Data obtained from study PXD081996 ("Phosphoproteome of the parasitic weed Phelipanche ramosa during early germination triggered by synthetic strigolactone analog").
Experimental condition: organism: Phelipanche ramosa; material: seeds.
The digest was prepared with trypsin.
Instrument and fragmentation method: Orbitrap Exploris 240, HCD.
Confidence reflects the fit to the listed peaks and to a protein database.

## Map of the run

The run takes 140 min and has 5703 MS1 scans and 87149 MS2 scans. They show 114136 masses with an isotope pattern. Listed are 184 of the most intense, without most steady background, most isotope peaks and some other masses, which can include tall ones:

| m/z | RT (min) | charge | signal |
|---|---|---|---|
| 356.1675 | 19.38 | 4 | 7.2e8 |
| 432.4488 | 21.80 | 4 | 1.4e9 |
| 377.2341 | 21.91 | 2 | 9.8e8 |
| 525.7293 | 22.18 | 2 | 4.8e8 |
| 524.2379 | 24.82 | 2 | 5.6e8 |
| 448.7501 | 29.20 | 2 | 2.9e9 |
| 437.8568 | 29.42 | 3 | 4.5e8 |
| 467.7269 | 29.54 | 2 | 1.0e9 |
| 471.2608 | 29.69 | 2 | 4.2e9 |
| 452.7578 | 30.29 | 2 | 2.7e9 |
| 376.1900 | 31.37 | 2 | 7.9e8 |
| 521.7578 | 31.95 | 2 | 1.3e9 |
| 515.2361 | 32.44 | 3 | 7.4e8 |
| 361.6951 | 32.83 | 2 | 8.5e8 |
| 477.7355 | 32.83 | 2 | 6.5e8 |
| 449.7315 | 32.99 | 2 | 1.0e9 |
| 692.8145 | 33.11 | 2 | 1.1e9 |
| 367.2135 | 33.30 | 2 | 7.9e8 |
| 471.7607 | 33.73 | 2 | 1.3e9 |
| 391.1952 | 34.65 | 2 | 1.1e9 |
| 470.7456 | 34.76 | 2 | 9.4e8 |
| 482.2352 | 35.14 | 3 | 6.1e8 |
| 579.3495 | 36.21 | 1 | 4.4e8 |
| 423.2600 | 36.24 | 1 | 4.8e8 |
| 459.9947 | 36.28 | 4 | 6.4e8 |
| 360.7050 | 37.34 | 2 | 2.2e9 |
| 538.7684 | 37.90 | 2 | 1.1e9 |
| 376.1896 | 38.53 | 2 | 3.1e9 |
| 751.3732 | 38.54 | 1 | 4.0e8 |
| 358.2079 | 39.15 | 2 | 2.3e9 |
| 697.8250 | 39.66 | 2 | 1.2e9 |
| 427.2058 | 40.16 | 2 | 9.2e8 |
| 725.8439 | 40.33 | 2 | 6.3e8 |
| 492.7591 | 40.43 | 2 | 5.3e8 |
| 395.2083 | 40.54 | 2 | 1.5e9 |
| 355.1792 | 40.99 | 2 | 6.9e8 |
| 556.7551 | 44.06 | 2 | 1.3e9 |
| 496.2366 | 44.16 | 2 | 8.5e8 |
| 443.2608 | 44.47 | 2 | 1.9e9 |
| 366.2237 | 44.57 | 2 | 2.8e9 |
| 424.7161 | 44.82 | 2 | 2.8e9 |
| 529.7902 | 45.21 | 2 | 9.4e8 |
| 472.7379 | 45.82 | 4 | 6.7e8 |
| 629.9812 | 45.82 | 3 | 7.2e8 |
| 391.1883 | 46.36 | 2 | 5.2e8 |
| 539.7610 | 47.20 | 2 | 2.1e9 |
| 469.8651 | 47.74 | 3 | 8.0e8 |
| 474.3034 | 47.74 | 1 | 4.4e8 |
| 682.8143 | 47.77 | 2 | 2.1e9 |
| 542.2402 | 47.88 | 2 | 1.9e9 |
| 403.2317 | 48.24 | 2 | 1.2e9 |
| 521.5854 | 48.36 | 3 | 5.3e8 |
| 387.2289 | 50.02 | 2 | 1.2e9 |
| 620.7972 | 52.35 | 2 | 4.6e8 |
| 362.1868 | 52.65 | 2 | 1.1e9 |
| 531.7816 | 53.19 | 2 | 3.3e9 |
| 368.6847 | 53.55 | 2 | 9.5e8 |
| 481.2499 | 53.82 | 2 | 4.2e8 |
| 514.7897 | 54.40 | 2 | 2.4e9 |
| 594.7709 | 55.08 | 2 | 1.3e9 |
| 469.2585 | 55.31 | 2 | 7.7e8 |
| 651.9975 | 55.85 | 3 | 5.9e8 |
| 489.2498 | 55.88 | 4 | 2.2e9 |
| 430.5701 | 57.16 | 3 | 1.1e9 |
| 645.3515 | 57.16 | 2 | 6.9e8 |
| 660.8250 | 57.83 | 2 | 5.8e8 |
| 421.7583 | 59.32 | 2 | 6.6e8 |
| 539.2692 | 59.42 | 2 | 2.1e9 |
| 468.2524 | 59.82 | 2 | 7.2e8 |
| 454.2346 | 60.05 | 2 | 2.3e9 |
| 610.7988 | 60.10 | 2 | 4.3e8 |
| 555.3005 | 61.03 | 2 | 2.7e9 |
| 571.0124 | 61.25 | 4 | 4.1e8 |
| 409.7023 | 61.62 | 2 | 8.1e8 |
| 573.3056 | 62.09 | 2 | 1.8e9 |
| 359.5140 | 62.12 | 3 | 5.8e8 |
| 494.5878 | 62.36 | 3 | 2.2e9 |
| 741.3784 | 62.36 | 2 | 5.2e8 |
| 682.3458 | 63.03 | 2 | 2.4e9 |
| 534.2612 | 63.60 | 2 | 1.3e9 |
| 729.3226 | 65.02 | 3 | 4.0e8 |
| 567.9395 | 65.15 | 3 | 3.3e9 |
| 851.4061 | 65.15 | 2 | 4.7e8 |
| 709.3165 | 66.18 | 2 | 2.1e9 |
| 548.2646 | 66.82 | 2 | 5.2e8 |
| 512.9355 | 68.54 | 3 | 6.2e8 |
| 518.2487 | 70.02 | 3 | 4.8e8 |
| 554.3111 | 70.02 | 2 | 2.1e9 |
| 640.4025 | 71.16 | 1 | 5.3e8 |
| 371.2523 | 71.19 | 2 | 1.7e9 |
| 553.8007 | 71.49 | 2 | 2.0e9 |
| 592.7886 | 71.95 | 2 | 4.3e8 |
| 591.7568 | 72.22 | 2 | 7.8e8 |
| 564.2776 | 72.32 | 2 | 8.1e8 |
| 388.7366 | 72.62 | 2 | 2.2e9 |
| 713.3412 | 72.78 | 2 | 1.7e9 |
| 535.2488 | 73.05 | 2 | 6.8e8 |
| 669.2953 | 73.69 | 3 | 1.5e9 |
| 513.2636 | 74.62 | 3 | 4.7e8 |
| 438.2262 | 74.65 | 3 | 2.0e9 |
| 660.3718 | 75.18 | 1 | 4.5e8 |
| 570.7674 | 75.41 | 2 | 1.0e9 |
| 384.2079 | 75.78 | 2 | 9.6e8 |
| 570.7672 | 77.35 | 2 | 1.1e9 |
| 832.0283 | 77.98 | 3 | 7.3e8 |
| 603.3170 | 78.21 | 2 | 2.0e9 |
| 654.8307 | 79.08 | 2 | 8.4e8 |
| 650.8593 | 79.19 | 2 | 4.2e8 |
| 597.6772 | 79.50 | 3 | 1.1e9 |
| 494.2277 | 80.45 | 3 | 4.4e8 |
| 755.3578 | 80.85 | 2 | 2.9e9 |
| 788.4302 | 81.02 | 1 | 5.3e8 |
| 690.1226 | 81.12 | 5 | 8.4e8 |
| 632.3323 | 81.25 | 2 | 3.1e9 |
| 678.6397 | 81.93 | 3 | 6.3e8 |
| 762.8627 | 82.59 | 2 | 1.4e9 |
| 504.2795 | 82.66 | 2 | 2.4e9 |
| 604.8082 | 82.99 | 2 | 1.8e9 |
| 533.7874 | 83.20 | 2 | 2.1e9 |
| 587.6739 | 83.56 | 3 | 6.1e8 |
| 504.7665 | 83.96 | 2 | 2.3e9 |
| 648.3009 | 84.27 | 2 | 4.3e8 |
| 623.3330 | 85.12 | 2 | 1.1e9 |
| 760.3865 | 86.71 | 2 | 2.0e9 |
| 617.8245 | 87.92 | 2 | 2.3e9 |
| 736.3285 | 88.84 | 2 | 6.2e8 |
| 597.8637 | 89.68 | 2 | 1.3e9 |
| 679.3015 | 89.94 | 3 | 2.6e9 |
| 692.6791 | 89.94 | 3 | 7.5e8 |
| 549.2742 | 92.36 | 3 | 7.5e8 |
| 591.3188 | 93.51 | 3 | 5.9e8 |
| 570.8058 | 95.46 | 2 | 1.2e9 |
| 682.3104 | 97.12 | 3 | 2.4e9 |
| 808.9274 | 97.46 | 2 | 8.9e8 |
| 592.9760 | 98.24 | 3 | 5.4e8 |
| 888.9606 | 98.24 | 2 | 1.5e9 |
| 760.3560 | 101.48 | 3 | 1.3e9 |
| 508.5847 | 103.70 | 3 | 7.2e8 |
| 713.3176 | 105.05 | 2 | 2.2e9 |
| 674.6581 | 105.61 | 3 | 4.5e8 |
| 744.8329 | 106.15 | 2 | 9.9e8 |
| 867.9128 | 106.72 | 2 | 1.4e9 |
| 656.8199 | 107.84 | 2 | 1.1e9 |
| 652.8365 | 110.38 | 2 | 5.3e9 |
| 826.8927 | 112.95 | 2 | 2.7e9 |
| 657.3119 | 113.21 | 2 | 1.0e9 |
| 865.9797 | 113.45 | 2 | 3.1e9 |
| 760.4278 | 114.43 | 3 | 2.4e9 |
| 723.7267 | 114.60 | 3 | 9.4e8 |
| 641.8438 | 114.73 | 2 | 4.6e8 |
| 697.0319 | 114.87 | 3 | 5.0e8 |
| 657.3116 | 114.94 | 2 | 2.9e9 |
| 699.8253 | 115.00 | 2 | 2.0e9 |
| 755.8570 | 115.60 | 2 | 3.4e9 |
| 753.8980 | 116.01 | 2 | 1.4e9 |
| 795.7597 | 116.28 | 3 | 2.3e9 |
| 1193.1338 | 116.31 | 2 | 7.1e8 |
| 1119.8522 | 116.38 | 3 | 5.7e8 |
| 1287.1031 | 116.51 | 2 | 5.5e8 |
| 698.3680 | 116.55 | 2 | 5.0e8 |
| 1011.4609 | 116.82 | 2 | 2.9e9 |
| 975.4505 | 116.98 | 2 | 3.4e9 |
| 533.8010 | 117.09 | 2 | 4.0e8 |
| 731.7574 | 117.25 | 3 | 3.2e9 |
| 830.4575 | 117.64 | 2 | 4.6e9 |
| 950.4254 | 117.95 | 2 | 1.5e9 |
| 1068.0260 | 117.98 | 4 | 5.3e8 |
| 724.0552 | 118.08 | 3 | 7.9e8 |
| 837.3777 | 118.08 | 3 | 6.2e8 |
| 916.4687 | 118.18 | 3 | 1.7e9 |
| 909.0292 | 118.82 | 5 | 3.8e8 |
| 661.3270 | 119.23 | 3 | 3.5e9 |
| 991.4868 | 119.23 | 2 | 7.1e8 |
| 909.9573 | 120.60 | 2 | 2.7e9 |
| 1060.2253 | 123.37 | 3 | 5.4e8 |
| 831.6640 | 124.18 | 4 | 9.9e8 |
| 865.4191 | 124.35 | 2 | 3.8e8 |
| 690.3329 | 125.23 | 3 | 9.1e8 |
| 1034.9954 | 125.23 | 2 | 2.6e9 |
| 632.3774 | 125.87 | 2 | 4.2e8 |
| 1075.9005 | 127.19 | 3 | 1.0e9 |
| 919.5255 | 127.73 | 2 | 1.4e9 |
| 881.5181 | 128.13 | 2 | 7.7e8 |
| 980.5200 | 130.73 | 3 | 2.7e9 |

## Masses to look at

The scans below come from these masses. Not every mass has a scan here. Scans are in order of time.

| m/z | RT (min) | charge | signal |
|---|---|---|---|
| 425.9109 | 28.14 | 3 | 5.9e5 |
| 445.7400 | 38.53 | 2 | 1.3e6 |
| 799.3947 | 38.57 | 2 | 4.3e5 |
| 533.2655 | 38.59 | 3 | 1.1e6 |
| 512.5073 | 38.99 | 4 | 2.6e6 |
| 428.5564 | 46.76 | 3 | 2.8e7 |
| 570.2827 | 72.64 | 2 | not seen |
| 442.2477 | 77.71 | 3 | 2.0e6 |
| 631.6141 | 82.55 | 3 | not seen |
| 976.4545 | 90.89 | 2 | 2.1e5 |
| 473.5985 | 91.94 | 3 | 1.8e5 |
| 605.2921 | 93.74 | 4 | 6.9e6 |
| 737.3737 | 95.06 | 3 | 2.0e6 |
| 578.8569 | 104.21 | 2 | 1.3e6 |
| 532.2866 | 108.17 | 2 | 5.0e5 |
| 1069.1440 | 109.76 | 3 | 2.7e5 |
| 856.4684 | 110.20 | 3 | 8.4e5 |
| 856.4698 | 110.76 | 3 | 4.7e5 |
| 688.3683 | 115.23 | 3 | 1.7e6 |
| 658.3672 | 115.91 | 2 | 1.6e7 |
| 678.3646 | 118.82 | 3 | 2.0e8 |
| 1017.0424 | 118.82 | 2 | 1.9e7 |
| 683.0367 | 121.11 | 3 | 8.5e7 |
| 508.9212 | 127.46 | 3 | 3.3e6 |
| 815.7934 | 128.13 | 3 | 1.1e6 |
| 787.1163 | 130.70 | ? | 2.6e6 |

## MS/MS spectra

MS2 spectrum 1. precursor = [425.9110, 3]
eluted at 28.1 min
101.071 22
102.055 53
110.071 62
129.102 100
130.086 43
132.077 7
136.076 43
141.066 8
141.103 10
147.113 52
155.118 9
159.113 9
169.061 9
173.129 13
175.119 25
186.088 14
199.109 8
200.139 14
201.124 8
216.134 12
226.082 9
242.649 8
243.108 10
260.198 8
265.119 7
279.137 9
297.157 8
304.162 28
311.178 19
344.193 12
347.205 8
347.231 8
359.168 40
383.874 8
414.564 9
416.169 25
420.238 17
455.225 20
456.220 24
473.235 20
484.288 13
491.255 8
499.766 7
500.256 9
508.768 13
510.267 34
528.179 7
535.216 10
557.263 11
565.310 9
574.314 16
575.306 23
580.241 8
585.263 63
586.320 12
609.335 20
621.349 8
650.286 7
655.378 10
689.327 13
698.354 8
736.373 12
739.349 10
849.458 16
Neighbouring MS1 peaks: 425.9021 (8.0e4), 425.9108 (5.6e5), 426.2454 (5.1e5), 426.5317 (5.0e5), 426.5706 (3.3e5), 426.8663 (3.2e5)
Peaks accounted for:
m/z 147.113: y(1)+
m/z 260.198: y(2)+
m/z 347.231: y(3)+
m/z 484.288: y(4)+
m/z 242.649: y(4)++
m/z 621.349: y(5)+
m/z 311.178: y(5)++
m/z 736.373: y(6)+
m/z 849.458: y(7)+
m/z 574.314: y(10)++
m/z 200.139: b(2)+
m/z 655.378: b(6)+
m/z 508.768: b(9)++
m/z 565.310: b(10)++
m/z 129.102: y(1)-H2O+
m/z 130.086: y(1)-NH3+
m/z 297.157: b(3)-NH3+
m/z 499.766: b(9)-H2O++
m/z 500.256: b(9)-NH3++
m/z 420.238: p-NH3+++
m/z 110.071: Imm-H
Assignment: KANLLDHHSIK, very high

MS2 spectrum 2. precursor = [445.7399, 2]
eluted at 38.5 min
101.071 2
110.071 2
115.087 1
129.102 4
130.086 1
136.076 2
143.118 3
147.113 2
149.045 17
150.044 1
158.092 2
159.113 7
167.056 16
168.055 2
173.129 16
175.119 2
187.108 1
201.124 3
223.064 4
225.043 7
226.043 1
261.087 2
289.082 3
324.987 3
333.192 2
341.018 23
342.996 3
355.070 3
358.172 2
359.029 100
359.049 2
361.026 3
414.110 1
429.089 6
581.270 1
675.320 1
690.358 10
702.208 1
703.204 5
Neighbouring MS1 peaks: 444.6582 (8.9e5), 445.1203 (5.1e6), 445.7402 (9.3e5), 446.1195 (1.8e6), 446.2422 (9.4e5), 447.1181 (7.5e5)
Peaks accounted for:
m/z 147.113: y(1)+
m/z 333.192: y(2)+
m/z 690.358: y(5)+
m/z 201.124: b(2)+
m/z 129.102: y(1)-H2O+
m/z 130.086: y(1)-NH3+
m/z 173.129: a(2)+
m/z 101.071: Imm-Q
Assignment: TVTQQWK, high

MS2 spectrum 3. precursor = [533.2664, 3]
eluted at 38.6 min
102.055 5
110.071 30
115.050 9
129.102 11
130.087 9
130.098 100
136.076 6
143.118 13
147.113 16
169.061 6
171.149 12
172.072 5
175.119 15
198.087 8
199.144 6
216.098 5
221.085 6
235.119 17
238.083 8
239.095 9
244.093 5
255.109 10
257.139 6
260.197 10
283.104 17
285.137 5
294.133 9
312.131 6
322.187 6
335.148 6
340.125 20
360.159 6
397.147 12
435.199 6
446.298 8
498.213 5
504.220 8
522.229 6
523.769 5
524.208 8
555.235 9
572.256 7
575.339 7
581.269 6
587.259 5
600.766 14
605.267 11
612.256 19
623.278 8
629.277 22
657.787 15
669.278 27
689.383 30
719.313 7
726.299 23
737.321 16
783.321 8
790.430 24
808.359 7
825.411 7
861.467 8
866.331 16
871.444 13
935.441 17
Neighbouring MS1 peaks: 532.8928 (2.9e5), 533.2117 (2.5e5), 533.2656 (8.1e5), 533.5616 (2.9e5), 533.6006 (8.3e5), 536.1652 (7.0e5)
Peaks accounted for:
m/z 147.113: y(1)+
m/z 260.197: y(2)+
m/z 446.298: y(4)+
m/z 575.339: y(5)+
m/z 689.383: y(6)+
m/z 790.430: y(7)+
m/z 861.467: y(8)+
m/z 235.119: b(2)+
m/z 435.199: b(4)+
m/z 522.229: b(5)+
m/z 623.278: b(6)+
m/z 737.321: b(7)+
m/z 808.359: b(8)+
m/z 129.102: y(1)-H2O+
m/z 130.087: y(1)-NH3+
m/z 504.220: b(5)-H2O+
m/z 605.267: b(6)-H2O+
m/z 719.313: b(7)-H2O+
m/z 360.159: b(7)-H2O++
m/z 102.055: Imm-E
m/z 110.071: Imm-H
Assignment: HPAESTNATNESVLK, very high

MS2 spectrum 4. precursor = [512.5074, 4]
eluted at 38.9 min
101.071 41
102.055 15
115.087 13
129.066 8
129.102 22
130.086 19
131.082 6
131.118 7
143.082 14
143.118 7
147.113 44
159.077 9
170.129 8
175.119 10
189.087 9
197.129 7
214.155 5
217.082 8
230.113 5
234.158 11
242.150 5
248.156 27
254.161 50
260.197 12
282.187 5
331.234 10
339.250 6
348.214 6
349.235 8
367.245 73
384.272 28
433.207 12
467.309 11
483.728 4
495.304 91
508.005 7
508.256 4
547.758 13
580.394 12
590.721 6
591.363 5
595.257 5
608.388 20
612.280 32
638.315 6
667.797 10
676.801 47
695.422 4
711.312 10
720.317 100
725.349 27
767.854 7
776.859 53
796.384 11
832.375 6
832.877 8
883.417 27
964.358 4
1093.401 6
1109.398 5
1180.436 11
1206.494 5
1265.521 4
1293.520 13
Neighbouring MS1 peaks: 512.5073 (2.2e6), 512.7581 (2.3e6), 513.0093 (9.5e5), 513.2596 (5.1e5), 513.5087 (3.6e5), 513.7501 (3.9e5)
Peaks accounted for: no assignments
Assignment: no confident match

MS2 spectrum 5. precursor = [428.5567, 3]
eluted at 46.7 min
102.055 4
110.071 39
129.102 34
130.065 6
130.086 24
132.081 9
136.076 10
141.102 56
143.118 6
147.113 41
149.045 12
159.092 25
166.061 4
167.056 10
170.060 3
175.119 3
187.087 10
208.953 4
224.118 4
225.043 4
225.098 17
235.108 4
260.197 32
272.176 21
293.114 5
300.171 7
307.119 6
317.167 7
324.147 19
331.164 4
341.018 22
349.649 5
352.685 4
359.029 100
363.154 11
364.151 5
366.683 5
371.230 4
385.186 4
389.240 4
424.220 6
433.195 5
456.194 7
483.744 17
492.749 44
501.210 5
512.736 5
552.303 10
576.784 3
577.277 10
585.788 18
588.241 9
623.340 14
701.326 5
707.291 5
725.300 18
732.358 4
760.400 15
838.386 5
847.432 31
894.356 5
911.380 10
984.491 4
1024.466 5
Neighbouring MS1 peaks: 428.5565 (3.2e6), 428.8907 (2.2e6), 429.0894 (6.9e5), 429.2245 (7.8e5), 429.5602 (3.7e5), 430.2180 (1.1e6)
Peaks accounted for: no assignments
Assignment: unknown

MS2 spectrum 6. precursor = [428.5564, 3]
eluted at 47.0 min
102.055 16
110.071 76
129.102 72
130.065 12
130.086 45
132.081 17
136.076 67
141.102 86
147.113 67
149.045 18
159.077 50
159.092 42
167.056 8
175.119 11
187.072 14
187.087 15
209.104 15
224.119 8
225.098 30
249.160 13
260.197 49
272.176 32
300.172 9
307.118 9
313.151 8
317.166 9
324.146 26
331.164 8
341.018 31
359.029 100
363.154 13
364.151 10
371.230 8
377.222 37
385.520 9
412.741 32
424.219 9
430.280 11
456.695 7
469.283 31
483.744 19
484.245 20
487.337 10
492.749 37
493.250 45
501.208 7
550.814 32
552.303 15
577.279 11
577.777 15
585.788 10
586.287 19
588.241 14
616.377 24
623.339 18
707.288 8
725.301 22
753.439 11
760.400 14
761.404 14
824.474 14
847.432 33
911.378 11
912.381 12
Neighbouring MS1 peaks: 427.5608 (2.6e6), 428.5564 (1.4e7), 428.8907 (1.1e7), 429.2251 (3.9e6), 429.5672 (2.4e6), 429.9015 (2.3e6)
Peaks accounted for:
m/z 147.113: y(1)+
m/z 552.303: y(4)+
m/z 623.339: y(5)+
m/z 760.400: y(6)+
m/z 847.432: y(7)+
m/z 424.219: y(7)++
m/z 492.749: y(8)++
m/z 585.788: y(9)++
m/z 300.172: b(2)+
m/z 331.164: b(5)++
m/z 129.102: y(1)-H2O+
m/z 130.086: y(1)-NH3+
m/z 371.230: y(3)-H2O+
m/z 483.744: y(8)-H2O++
m/z 577.279: y(9)-NH3++
m/z 272.176: a(2)+
m/z 110.071: Imm-H
m/z 136.076: Imm-Y
m/z 159.092: Imm-W
m/z 484.245: y(8)-H2O++ isotope
m/z 493.250: y(8)++ isotope
m/z 577.777: y(9)-NH3++ isotope
Assignment: LWHSHAYE(me)VK, low

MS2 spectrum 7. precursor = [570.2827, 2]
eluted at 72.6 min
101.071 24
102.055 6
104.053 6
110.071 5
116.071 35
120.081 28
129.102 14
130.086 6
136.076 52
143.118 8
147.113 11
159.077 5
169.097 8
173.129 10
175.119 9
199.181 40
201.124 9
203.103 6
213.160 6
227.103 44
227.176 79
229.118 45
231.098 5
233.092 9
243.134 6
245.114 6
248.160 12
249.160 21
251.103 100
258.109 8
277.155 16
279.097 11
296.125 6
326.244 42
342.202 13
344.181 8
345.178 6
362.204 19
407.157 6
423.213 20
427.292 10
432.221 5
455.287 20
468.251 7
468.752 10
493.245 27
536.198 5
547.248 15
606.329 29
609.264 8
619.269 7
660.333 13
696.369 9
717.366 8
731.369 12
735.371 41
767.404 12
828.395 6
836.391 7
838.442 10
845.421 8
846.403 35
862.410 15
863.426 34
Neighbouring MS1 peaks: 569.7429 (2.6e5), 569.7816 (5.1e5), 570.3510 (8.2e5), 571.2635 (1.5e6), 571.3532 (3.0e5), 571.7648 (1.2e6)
Peaks accounted for:
m/z 147.113: y(1)+
m/z 547.248: y(6)+
m/z 660.333: y(7)+
m/z 731.369: y(8)+
m/z 862.410: y(9)+
m/z 277.155: b(2)+
m/z 129.102: y(1)-H2O+
m/z 130.086: y(1)-NH3+
m/z 249.160: a(2)+
m/z 104.053: Imm-M
m/z 136.076: Imm-Y
Assignment: YLMAIGGNDGK with an M+1 precursor, high

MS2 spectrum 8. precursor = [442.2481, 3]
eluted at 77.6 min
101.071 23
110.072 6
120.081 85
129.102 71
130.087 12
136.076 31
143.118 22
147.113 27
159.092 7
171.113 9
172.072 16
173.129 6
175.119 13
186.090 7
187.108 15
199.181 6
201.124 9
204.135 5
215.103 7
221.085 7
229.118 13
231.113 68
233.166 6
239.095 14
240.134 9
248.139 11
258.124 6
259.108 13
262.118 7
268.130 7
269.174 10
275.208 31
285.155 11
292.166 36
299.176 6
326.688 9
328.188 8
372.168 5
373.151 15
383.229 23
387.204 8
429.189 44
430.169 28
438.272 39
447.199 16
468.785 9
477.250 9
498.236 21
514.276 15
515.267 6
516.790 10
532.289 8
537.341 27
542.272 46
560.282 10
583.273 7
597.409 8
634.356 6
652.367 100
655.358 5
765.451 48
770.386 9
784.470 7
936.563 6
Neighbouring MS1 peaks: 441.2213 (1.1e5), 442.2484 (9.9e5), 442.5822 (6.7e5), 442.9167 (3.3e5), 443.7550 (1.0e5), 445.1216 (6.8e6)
Peaks accounted for: no assignments
Assignment: not identified

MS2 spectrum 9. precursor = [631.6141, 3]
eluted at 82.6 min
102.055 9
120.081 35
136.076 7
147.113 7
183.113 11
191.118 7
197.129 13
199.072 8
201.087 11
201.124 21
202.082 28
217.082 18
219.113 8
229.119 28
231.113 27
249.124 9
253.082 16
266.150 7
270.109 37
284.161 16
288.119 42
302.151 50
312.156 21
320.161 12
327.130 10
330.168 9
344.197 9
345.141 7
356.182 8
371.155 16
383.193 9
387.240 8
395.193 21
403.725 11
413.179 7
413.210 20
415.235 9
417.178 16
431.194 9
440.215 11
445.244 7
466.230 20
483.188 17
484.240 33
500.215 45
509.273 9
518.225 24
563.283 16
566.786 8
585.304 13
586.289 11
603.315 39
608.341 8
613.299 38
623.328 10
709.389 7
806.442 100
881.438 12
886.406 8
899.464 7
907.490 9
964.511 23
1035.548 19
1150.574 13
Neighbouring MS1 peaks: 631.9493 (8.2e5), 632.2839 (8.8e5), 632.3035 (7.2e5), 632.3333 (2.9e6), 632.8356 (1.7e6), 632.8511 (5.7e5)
Peaks accounted for:
m/z 147.113: y(1)+
m/z 466.230: y(4)+
m/z 563.283: y(5)+
m/z 886.406: y(8)+
m/z 202.082: b(2)+
m/z 484.240: y(9)-H2O++
m/z 102.055: Imm-E
m/z 120.081: Imm-F
Assignment: SNLSEFDDVEGHPGFDK, high

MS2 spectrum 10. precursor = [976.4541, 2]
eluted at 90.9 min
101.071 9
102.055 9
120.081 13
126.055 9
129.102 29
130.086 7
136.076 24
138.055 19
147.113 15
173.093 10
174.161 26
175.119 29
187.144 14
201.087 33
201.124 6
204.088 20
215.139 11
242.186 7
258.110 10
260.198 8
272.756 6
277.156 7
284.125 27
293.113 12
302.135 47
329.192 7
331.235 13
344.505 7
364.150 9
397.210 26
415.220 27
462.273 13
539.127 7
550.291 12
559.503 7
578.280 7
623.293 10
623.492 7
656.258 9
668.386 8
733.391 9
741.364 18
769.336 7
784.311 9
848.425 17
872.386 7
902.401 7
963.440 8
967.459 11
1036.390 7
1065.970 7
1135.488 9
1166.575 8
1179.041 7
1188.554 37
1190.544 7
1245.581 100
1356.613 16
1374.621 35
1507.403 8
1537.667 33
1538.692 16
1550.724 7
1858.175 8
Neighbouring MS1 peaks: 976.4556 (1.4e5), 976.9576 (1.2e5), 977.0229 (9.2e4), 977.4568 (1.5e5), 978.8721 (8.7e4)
Peaks accounted for: no assignments
Assignment: not identified

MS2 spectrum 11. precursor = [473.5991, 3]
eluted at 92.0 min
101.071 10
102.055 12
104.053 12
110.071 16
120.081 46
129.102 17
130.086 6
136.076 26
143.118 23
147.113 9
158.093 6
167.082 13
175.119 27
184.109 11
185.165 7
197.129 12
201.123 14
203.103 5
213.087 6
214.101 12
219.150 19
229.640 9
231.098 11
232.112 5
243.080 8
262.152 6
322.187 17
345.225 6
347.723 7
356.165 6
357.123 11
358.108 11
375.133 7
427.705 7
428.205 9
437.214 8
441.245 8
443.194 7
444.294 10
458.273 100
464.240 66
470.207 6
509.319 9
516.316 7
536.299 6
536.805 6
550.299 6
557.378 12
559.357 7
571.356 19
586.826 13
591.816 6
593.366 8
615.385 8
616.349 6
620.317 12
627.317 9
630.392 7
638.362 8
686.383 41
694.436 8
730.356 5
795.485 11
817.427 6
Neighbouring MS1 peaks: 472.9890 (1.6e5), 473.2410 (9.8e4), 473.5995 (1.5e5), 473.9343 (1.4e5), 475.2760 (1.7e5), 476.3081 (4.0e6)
Peaks accounted for:
m/z 175.119: y(1)+
m/z 345.225: y(3)+
m/z 444.294: y(4)+
m/z 557.378: y(5)+
m/z 694.436: y(6)+
m/z 347.723: y(6)++
m/z 795.485: y(7)+
m/z 536.299: y(9)++
m/z 586.826: y(10)++
m/z 158.093: y(1)-NH3+
m/z 219.150: a(2)+
m/z 102.055: Imm-E
m/z 110.071: Imm-H
m/z 120.081: Imm-F
m/z 536.805: y(9)++ isotope
Assignment: VFTEFTHIVAVR, very high

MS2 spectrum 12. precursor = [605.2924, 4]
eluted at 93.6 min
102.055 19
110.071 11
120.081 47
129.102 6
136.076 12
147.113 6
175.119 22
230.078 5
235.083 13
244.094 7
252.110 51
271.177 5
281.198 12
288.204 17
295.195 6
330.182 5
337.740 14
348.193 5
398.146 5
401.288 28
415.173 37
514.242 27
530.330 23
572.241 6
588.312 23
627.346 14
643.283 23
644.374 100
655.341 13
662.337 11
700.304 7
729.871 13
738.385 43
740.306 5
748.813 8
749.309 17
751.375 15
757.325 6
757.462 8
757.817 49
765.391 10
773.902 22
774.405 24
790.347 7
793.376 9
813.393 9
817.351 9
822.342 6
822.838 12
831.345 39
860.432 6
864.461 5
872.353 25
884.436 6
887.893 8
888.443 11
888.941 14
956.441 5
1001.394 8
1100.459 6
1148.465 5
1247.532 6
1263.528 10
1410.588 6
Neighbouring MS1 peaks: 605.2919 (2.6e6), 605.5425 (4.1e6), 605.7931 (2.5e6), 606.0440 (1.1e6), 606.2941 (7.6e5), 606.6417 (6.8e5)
Peaks accounted for:
m/z 175.119: y(1)+
m/z 288.204: y(2)+
m/z 401.288: y(3)+
m/z 530.330: y(4)+
m/z 644.374: y(5)+
m/z 757.462: y(6)+
m/z 738.385: y(12)++
m/z 773.902: y(13)++
m/z 888.443: y(16)++
m/z 252.110: b(2)+
m/z 415.173: b(3)+
m/z 514.242: b(4)+
m/z 643.283: b(5)+
m/z 700.304: b(6)+
m/z 757.325: b(7)+
m/z 872.353: b(8)+
m/z 757.817: b(14)++
m/z 831.345: b(15)++
m/z 887.893: b(16)++
m/z 271.177: y(2)-NH3+
m/z 627.346: y(5)-NH3+
m/z 729.871: y(12)-NH3++
m/z 765.391: y(13)-NH3++
m/z 235.083: b(2)-NH3+
m/z 398.146: b(3)-NH3+
m/z 740.306: b(7)-NH3+
m/z 748.813: b(14)-H2O++
m/z 749.309: b(14)-NH3++
m/z 822.342: b(15)-H2O++
m/z 822.838: b(15)-NH3++
m/z 230.078: int(GGD)
m/z 244.094: int(NE)
m/z 102.055: Imm-E
m/z 110.071: Imm-H
m/z 120.081: Imm-F
m/z 136.076: Imm-Y
m/z 774.405: y(13)++ isotope
m/z 888.941: y(16)++ isotope
Assignment: NHYVEGGDAGNREN(deam)FINELIR, low; or NHYVEGGDAGN(deam)RENFINELIR, low
Too few site-determining ions to place the modification firmly.

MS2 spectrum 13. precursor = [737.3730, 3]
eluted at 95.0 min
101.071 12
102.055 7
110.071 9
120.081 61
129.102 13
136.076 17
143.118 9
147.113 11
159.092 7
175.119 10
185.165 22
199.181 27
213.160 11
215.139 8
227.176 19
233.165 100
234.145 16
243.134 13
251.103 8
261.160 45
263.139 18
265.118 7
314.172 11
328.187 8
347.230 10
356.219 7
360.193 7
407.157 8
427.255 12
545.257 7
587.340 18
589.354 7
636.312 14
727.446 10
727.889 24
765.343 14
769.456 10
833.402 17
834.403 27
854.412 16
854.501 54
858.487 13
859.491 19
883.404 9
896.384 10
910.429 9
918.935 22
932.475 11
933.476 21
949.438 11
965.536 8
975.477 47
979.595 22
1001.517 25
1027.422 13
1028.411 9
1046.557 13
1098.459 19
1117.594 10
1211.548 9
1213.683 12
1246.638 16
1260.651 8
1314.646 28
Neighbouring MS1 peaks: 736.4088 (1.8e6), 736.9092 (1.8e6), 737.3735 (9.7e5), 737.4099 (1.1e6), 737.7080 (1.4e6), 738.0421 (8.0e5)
Peaks accounted for: no assignments
Assignment: unassigned

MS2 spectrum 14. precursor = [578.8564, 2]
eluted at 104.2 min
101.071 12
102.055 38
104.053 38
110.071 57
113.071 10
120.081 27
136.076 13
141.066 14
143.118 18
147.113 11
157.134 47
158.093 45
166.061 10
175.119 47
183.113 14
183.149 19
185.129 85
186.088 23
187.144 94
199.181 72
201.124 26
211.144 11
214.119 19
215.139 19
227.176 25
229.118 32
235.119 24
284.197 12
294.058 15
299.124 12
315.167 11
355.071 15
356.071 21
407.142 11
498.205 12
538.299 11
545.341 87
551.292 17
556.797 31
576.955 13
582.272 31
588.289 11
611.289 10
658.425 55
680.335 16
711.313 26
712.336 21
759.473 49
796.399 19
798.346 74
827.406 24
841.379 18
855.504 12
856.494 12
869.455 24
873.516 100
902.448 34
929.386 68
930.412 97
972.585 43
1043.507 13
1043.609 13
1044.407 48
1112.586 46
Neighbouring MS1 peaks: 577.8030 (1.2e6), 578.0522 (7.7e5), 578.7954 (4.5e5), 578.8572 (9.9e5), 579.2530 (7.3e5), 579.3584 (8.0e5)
Peaks accounted for: no assignments
Assignment: not identified

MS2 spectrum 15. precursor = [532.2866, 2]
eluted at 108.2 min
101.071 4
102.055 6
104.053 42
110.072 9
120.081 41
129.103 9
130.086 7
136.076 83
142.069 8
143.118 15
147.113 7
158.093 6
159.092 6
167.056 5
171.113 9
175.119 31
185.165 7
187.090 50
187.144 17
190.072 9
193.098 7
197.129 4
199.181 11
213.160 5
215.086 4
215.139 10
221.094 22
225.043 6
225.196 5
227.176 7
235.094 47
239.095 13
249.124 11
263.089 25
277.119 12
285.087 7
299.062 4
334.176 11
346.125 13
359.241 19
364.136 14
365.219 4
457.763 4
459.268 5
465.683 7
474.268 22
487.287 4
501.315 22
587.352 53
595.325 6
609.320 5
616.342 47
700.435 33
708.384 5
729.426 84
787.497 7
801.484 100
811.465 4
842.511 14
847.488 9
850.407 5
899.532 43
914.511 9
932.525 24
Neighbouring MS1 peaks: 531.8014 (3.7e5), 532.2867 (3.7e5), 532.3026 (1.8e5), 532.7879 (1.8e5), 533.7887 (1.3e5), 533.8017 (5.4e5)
Peaks accounted for:
m/z 175.119: y(1)+
m/z 359.241: y(3)+
m/z 474.268: y(4)+
m/z 587.352: y(5)+
m/z 700.435: y(6)+
m/z 801.484: y(7)+
m/z 932.525: y(8)+
m/z 263.089: b(2)+
m/z 364.136: b(3)+
m/z 158.093: y(1)-NH3+
m/z 914.511: y(8)-H2O+
m/z 457.763: y(8)-H2O++
m/z 346.125: b(3)-H2O+
m/z 235.094: a(2)+
m/z 104.053: Imm-M
Assignment: MMTLIDLAR, very high

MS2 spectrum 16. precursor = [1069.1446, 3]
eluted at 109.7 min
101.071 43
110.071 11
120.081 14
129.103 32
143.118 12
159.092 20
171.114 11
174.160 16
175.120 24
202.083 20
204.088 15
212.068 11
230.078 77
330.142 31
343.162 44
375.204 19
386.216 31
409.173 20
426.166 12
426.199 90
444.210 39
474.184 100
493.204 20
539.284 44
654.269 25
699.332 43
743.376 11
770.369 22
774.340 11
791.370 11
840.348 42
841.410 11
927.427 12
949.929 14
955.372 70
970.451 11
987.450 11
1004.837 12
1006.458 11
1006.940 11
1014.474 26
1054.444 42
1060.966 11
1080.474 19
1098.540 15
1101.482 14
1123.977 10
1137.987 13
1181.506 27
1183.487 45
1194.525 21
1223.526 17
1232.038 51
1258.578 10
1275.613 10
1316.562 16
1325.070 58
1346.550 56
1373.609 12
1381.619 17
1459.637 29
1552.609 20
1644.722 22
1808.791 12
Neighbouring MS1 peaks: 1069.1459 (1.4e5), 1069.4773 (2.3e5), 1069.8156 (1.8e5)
Peaks accounted for: no assignments
Assignment: unknown

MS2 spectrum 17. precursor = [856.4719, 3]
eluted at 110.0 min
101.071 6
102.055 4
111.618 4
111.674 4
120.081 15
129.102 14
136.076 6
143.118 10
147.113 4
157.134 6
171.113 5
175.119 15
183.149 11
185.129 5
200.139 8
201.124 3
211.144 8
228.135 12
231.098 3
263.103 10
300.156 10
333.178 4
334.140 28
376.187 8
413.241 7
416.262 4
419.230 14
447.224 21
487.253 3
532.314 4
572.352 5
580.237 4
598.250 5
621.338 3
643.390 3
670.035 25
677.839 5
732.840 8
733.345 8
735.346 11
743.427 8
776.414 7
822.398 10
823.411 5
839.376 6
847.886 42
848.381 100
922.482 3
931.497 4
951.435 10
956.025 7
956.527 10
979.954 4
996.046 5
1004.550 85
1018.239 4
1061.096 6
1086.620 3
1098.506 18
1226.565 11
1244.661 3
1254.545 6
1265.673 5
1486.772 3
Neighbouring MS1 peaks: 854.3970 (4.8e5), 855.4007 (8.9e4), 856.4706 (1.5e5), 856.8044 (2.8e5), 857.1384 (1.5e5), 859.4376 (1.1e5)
Peaks accounted for: no assignments
Assignment: no reliable match

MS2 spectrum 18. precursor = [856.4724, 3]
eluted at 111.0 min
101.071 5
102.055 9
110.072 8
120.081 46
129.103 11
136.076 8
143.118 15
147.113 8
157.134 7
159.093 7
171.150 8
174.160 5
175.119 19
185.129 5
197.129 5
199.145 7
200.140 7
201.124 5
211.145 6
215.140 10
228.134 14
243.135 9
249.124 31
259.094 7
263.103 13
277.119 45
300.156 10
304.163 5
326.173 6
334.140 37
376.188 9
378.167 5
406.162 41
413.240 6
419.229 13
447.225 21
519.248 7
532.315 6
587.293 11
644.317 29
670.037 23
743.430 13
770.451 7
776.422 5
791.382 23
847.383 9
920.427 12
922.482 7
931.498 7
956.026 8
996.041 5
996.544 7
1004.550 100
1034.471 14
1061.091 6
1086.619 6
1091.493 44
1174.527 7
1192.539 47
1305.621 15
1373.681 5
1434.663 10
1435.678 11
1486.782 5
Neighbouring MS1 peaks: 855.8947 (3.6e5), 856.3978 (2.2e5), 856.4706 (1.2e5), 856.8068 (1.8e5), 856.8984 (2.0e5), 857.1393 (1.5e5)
Peaks accounted for: no assignments
Assignment: unassigned

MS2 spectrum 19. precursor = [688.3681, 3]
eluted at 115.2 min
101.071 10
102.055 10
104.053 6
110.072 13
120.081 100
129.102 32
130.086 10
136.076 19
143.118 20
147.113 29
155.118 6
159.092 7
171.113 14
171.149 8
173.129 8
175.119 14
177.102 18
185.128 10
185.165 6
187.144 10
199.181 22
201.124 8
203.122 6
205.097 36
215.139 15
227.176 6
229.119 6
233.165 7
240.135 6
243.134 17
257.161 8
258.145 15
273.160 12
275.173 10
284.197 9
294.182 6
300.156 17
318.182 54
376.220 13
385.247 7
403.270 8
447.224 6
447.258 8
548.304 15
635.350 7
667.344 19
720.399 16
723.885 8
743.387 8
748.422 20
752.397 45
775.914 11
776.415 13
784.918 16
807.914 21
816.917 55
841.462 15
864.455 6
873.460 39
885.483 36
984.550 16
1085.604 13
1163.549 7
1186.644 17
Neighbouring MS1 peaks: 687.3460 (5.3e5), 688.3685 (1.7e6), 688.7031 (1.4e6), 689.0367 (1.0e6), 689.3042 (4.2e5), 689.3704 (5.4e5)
Peaks accounted for:
m/z 147.113: y(1)+
m/z 275.173: y(2)+
m/z 376.220: y(3)+
m/z 447.258: y(4)+
m/z 548.304: y(5)+
m/z 748.422: y(7)+
m/z 885.483: y(8)+
m/z 984.550: y(9)+
m/z 1085.604: y(10)+
m/z 1186.644: y(11)+
m/z 667.344: y(12)++
m/z 723.885: y(13)++
m/z 752.397: y(14)++
m/z 873.460: y(16)++
m/z 205.097: b(2)+
m/z 318.182: b(3)+
m/z 129.102: y(1)-H2O+
m/z 130.086: y(1)-NH3+
m/z 257.161: y(2)-H2O+
m/z 258.145: y(2)-NH3+
m/z 720.399: y(14)-CH4SO++
m/z 743.387: y(14)-H2O++
m/z 841.462: y(16)-CH4SO++
m/z 864.455: y(16)-H2O++
m/z 177.102: a(2)+
m/z 143.118: int(GI-CO)
m/z 171.113: int(GI)
m/z 173.129: int(TV-CO)
m/z 187.144: int(IT-CO)
m/z 201.124: int(TV)
m/z 215.139: int(IT)
m/z 243.134: int(VE(me))
m/z 300.156: int(VE(me)G)
m/z 101.071: Imm-Q
m/z 104.053: Imm-M
m/z 110.072: Imm-H
m/z 120.081: Imm-F
Assignment: FGIVE(me)GLM(ox)TTVHSITATQK, low

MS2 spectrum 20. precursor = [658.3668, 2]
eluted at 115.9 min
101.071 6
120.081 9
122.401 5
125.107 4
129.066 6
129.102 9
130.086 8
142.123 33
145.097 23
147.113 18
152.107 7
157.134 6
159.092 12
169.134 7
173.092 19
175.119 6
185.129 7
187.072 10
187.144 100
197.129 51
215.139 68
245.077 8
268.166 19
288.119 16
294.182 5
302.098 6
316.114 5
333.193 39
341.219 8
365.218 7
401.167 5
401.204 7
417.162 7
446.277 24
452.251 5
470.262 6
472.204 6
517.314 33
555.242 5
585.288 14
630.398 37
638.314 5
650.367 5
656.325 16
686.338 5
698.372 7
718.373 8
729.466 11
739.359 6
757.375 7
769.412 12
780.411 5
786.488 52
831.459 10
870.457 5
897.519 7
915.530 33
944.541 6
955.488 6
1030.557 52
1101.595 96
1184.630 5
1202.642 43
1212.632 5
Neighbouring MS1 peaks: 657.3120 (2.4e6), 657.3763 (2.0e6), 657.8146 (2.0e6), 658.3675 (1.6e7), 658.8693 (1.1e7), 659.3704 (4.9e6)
Peaks accounted for: no assignments
Assignment: unidentified

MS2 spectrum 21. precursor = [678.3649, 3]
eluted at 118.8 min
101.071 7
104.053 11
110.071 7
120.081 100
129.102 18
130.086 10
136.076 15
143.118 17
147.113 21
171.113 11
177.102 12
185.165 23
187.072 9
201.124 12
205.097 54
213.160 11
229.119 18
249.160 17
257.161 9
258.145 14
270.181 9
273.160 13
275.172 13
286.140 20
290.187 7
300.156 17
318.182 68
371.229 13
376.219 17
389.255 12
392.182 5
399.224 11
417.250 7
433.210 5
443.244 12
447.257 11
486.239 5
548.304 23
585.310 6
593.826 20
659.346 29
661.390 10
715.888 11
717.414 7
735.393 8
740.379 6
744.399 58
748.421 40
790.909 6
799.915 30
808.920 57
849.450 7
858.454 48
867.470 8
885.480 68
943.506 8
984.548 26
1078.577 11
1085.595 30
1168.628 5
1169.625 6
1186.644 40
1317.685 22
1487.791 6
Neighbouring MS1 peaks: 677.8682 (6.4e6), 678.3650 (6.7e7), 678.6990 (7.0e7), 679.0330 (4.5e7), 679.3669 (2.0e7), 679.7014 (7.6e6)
Peaks accounted for:
m/z 147.113: y(1)+
m/z 275.172: y(2)+
m/z 376.219: y(3)+
m/z 447.257: y(4)+
m/z 548.304: y(5)+
m/z 661.390: y(6)+
m/z 748.421: y(7)+
m/z 885.480: y(8)+
m/z 443.244: y(8)++
m/z 984.548: y(9)+
m/z 1085.595: y(10)+
m/z 1186.644: y(11)+
m/z 593.826: y(11)++
m/z 1317.685: y(12)+
m/z 659.346: y(12)++
m/z 715.888: y(13)++
m/z 1487.791: y(14)+
m/z 744.399: y(14)++
m/z 808.920: y(15)++
m/z 858.454: y(16)++
m/z 943.506: y(18)++
m/z 205.097: b(2)+
m/z 318.182: b(3)+
m/z 417.250: b(4)+
m/z 129.102: y(1)-H2O+
m/z 130.086: y(1)-NH3+
m/z 257.161: y(2)-H2O+
m/z 258.145: y(2)-NH3+
m/z 867.470: y(8)-H2O+
m/z 1168.628: y(11)-H2O+
m/z 1169.625: y(11)-NH3+
m/z 735.393: y(14)-H2O++
m/z 799.915: y(15)-H2O++
m/z 849.450: y(16)-H2O++
m/z 585.310: b(6)-H2O+
m/z 177.102: a(2)+
m/z 290.187: a(3)+
m/z 389.255: a(4)+
m/z 143.118: int(GI-CO)
m/z 171.113: int(GI)
m/z 185.165: int(IV-CO)
m/z 187.072: int(EG)
m/z 201.124: int(TV)
m/z 213.160: int(IV)
m/z 229.119: int(VE)
m/z 270.181: int(GIV)
m/z 286.140: int(VEG)
m/z 300.156: int(EGL)
m/z 399.224: int(GIVE)
m/z 433.210: int(MTTV)
m/z 101.071: Imm-Q
m/z 104.053: Imm-M
m/z 110.071: Imm-H
m/z 120.081: Imm-F
Assignment: FGIVEGLMTTVHSITATQK, very high

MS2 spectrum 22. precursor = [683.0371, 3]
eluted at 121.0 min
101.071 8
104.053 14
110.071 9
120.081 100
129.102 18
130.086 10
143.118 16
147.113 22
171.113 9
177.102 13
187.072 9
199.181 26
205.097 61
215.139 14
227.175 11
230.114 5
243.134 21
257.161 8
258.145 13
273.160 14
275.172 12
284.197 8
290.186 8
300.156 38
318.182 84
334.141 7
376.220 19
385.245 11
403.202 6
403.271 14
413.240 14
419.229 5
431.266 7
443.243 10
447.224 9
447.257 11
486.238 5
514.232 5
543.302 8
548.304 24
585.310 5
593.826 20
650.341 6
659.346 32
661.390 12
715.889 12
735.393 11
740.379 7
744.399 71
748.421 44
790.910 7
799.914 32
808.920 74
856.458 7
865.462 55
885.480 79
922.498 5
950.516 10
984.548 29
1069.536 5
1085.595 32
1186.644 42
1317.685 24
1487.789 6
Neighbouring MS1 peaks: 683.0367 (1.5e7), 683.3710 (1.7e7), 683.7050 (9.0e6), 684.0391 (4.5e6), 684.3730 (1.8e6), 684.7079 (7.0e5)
Peaks accounted for: no assignments
Assignment: unassigned

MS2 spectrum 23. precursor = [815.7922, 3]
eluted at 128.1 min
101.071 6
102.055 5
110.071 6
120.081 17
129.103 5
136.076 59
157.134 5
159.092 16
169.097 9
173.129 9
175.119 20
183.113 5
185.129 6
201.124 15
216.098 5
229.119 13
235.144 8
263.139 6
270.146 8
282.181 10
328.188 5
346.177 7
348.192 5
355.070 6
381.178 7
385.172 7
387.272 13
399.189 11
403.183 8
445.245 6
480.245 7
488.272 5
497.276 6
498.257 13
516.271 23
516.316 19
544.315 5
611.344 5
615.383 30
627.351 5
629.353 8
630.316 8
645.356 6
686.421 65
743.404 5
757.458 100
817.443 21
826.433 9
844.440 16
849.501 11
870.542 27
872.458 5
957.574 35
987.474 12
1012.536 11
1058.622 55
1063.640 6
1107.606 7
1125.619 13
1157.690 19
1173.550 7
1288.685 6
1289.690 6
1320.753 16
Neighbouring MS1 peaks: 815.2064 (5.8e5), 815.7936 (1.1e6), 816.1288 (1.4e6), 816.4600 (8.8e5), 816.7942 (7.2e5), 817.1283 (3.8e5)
Peaks accounted for:
m/z 175.119: y(1)+
m/z 387.272: y(3)+
m/z 516.316: y(4)+
m/z 615.383: y(5)+
m/z 686.421: y(6)+
m/z 757.458: y(7)+
m/z 870.542: y(8)+
m/z 957.574: y(9)+
m/z 1058.622: y(10)+
m/z 1157.690: y(11)+
m/z 1320.753: y(12)+
m/z 229.119: b(2)+
m/z 516.271: b(5)+
m/z 629.353: b(6)+
m/z 844.440: b(8)+
m/z 1012.536: b(10)+
m/z 1125.619: b(11)+
m/z 1288.685: b(12)+
m/z 399.189: b(4)-H2O+
m/z 498.257: b(5)-H2O+
m/z 611.344: b(6)-H2O+
m/z 826.433: b(8)-H2O+
m/z 1107.606: b(11)-H2O+
m/z 201.124: a(2)+
m/z 488.272: a(5)+
m/z 157.134: int(AI-CO)
m/z 169.097: int(PA)
m/z 185.129: int(AI)
m/z 216.098: int(SQ)
m/z 235.144: int(YV-CO)
m/z 263.139: int(YV)
m/z 282.181: int(PAI)
m/z 328.188: int(VEV)
m/z 348.192: int(AIY)
m/z 403.183: int(DSTV)
m/z 445.245: int(PAIY)
m/z 544.315: int(PAIYV)
m/z 101.071: Imm-Q
m/z 102.055: Imm-E
m/z 136.076: Imm-Y
m/z 1289.690: b(12)+ isotope
Assignment: LDSTVISQPAIYVTSLAAVEVLR, very high

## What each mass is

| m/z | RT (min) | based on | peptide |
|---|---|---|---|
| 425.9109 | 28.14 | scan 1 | KANLLDHHSIK |
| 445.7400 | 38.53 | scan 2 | TVTQQWK |
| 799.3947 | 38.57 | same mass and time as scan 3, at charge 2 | HPAESTNATNESVLK |
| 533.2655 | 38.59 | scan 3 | HPAESTNATNESVLK |
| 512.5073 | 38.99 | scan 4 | unknown |
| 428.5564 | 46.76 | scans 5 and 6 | LWHSHAYE(me)VK (only a guess) |
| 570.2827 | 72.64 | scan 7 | YLMAIGGNDGK with an M+1 precursor |
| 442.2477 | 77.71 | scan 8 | unknown |
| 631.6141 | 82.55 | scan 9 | SNLSEFDDVEGHPGFDK |
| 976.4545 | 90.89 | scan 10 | unknown |
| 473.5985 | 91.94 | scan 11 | VFTEFTHIVAVR |
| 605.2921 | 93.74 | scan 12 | NHYVEGGDAGNREN(deam)FINELIR (site uncertain) |
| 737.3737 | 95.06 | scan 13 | unknown |
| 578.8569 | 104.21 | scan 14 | unknown |
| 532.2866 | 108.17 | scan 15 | MMTLIDLAR |
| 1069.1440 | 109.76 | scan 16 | unknown |
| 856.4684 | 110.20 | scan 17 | unknown |
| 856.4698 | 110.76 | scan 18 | unknown |
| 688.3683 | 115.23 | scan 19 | FGIVE(me)GLM(ox)TTVHSITATQK (uncertain) |
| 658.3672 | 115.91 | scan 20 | unknown |
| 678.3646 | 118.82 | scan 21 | FGIVEGLMTTVHSITATQK |
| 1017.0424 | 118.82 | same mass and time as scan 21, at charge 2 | FGIVEGLMTTVHSITATQK |
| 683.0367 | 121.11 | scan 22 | unknown |
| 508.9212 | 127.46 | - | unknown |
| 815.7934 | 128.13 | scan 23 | LDSTVISQPAIYVTSLAAVEVLR |
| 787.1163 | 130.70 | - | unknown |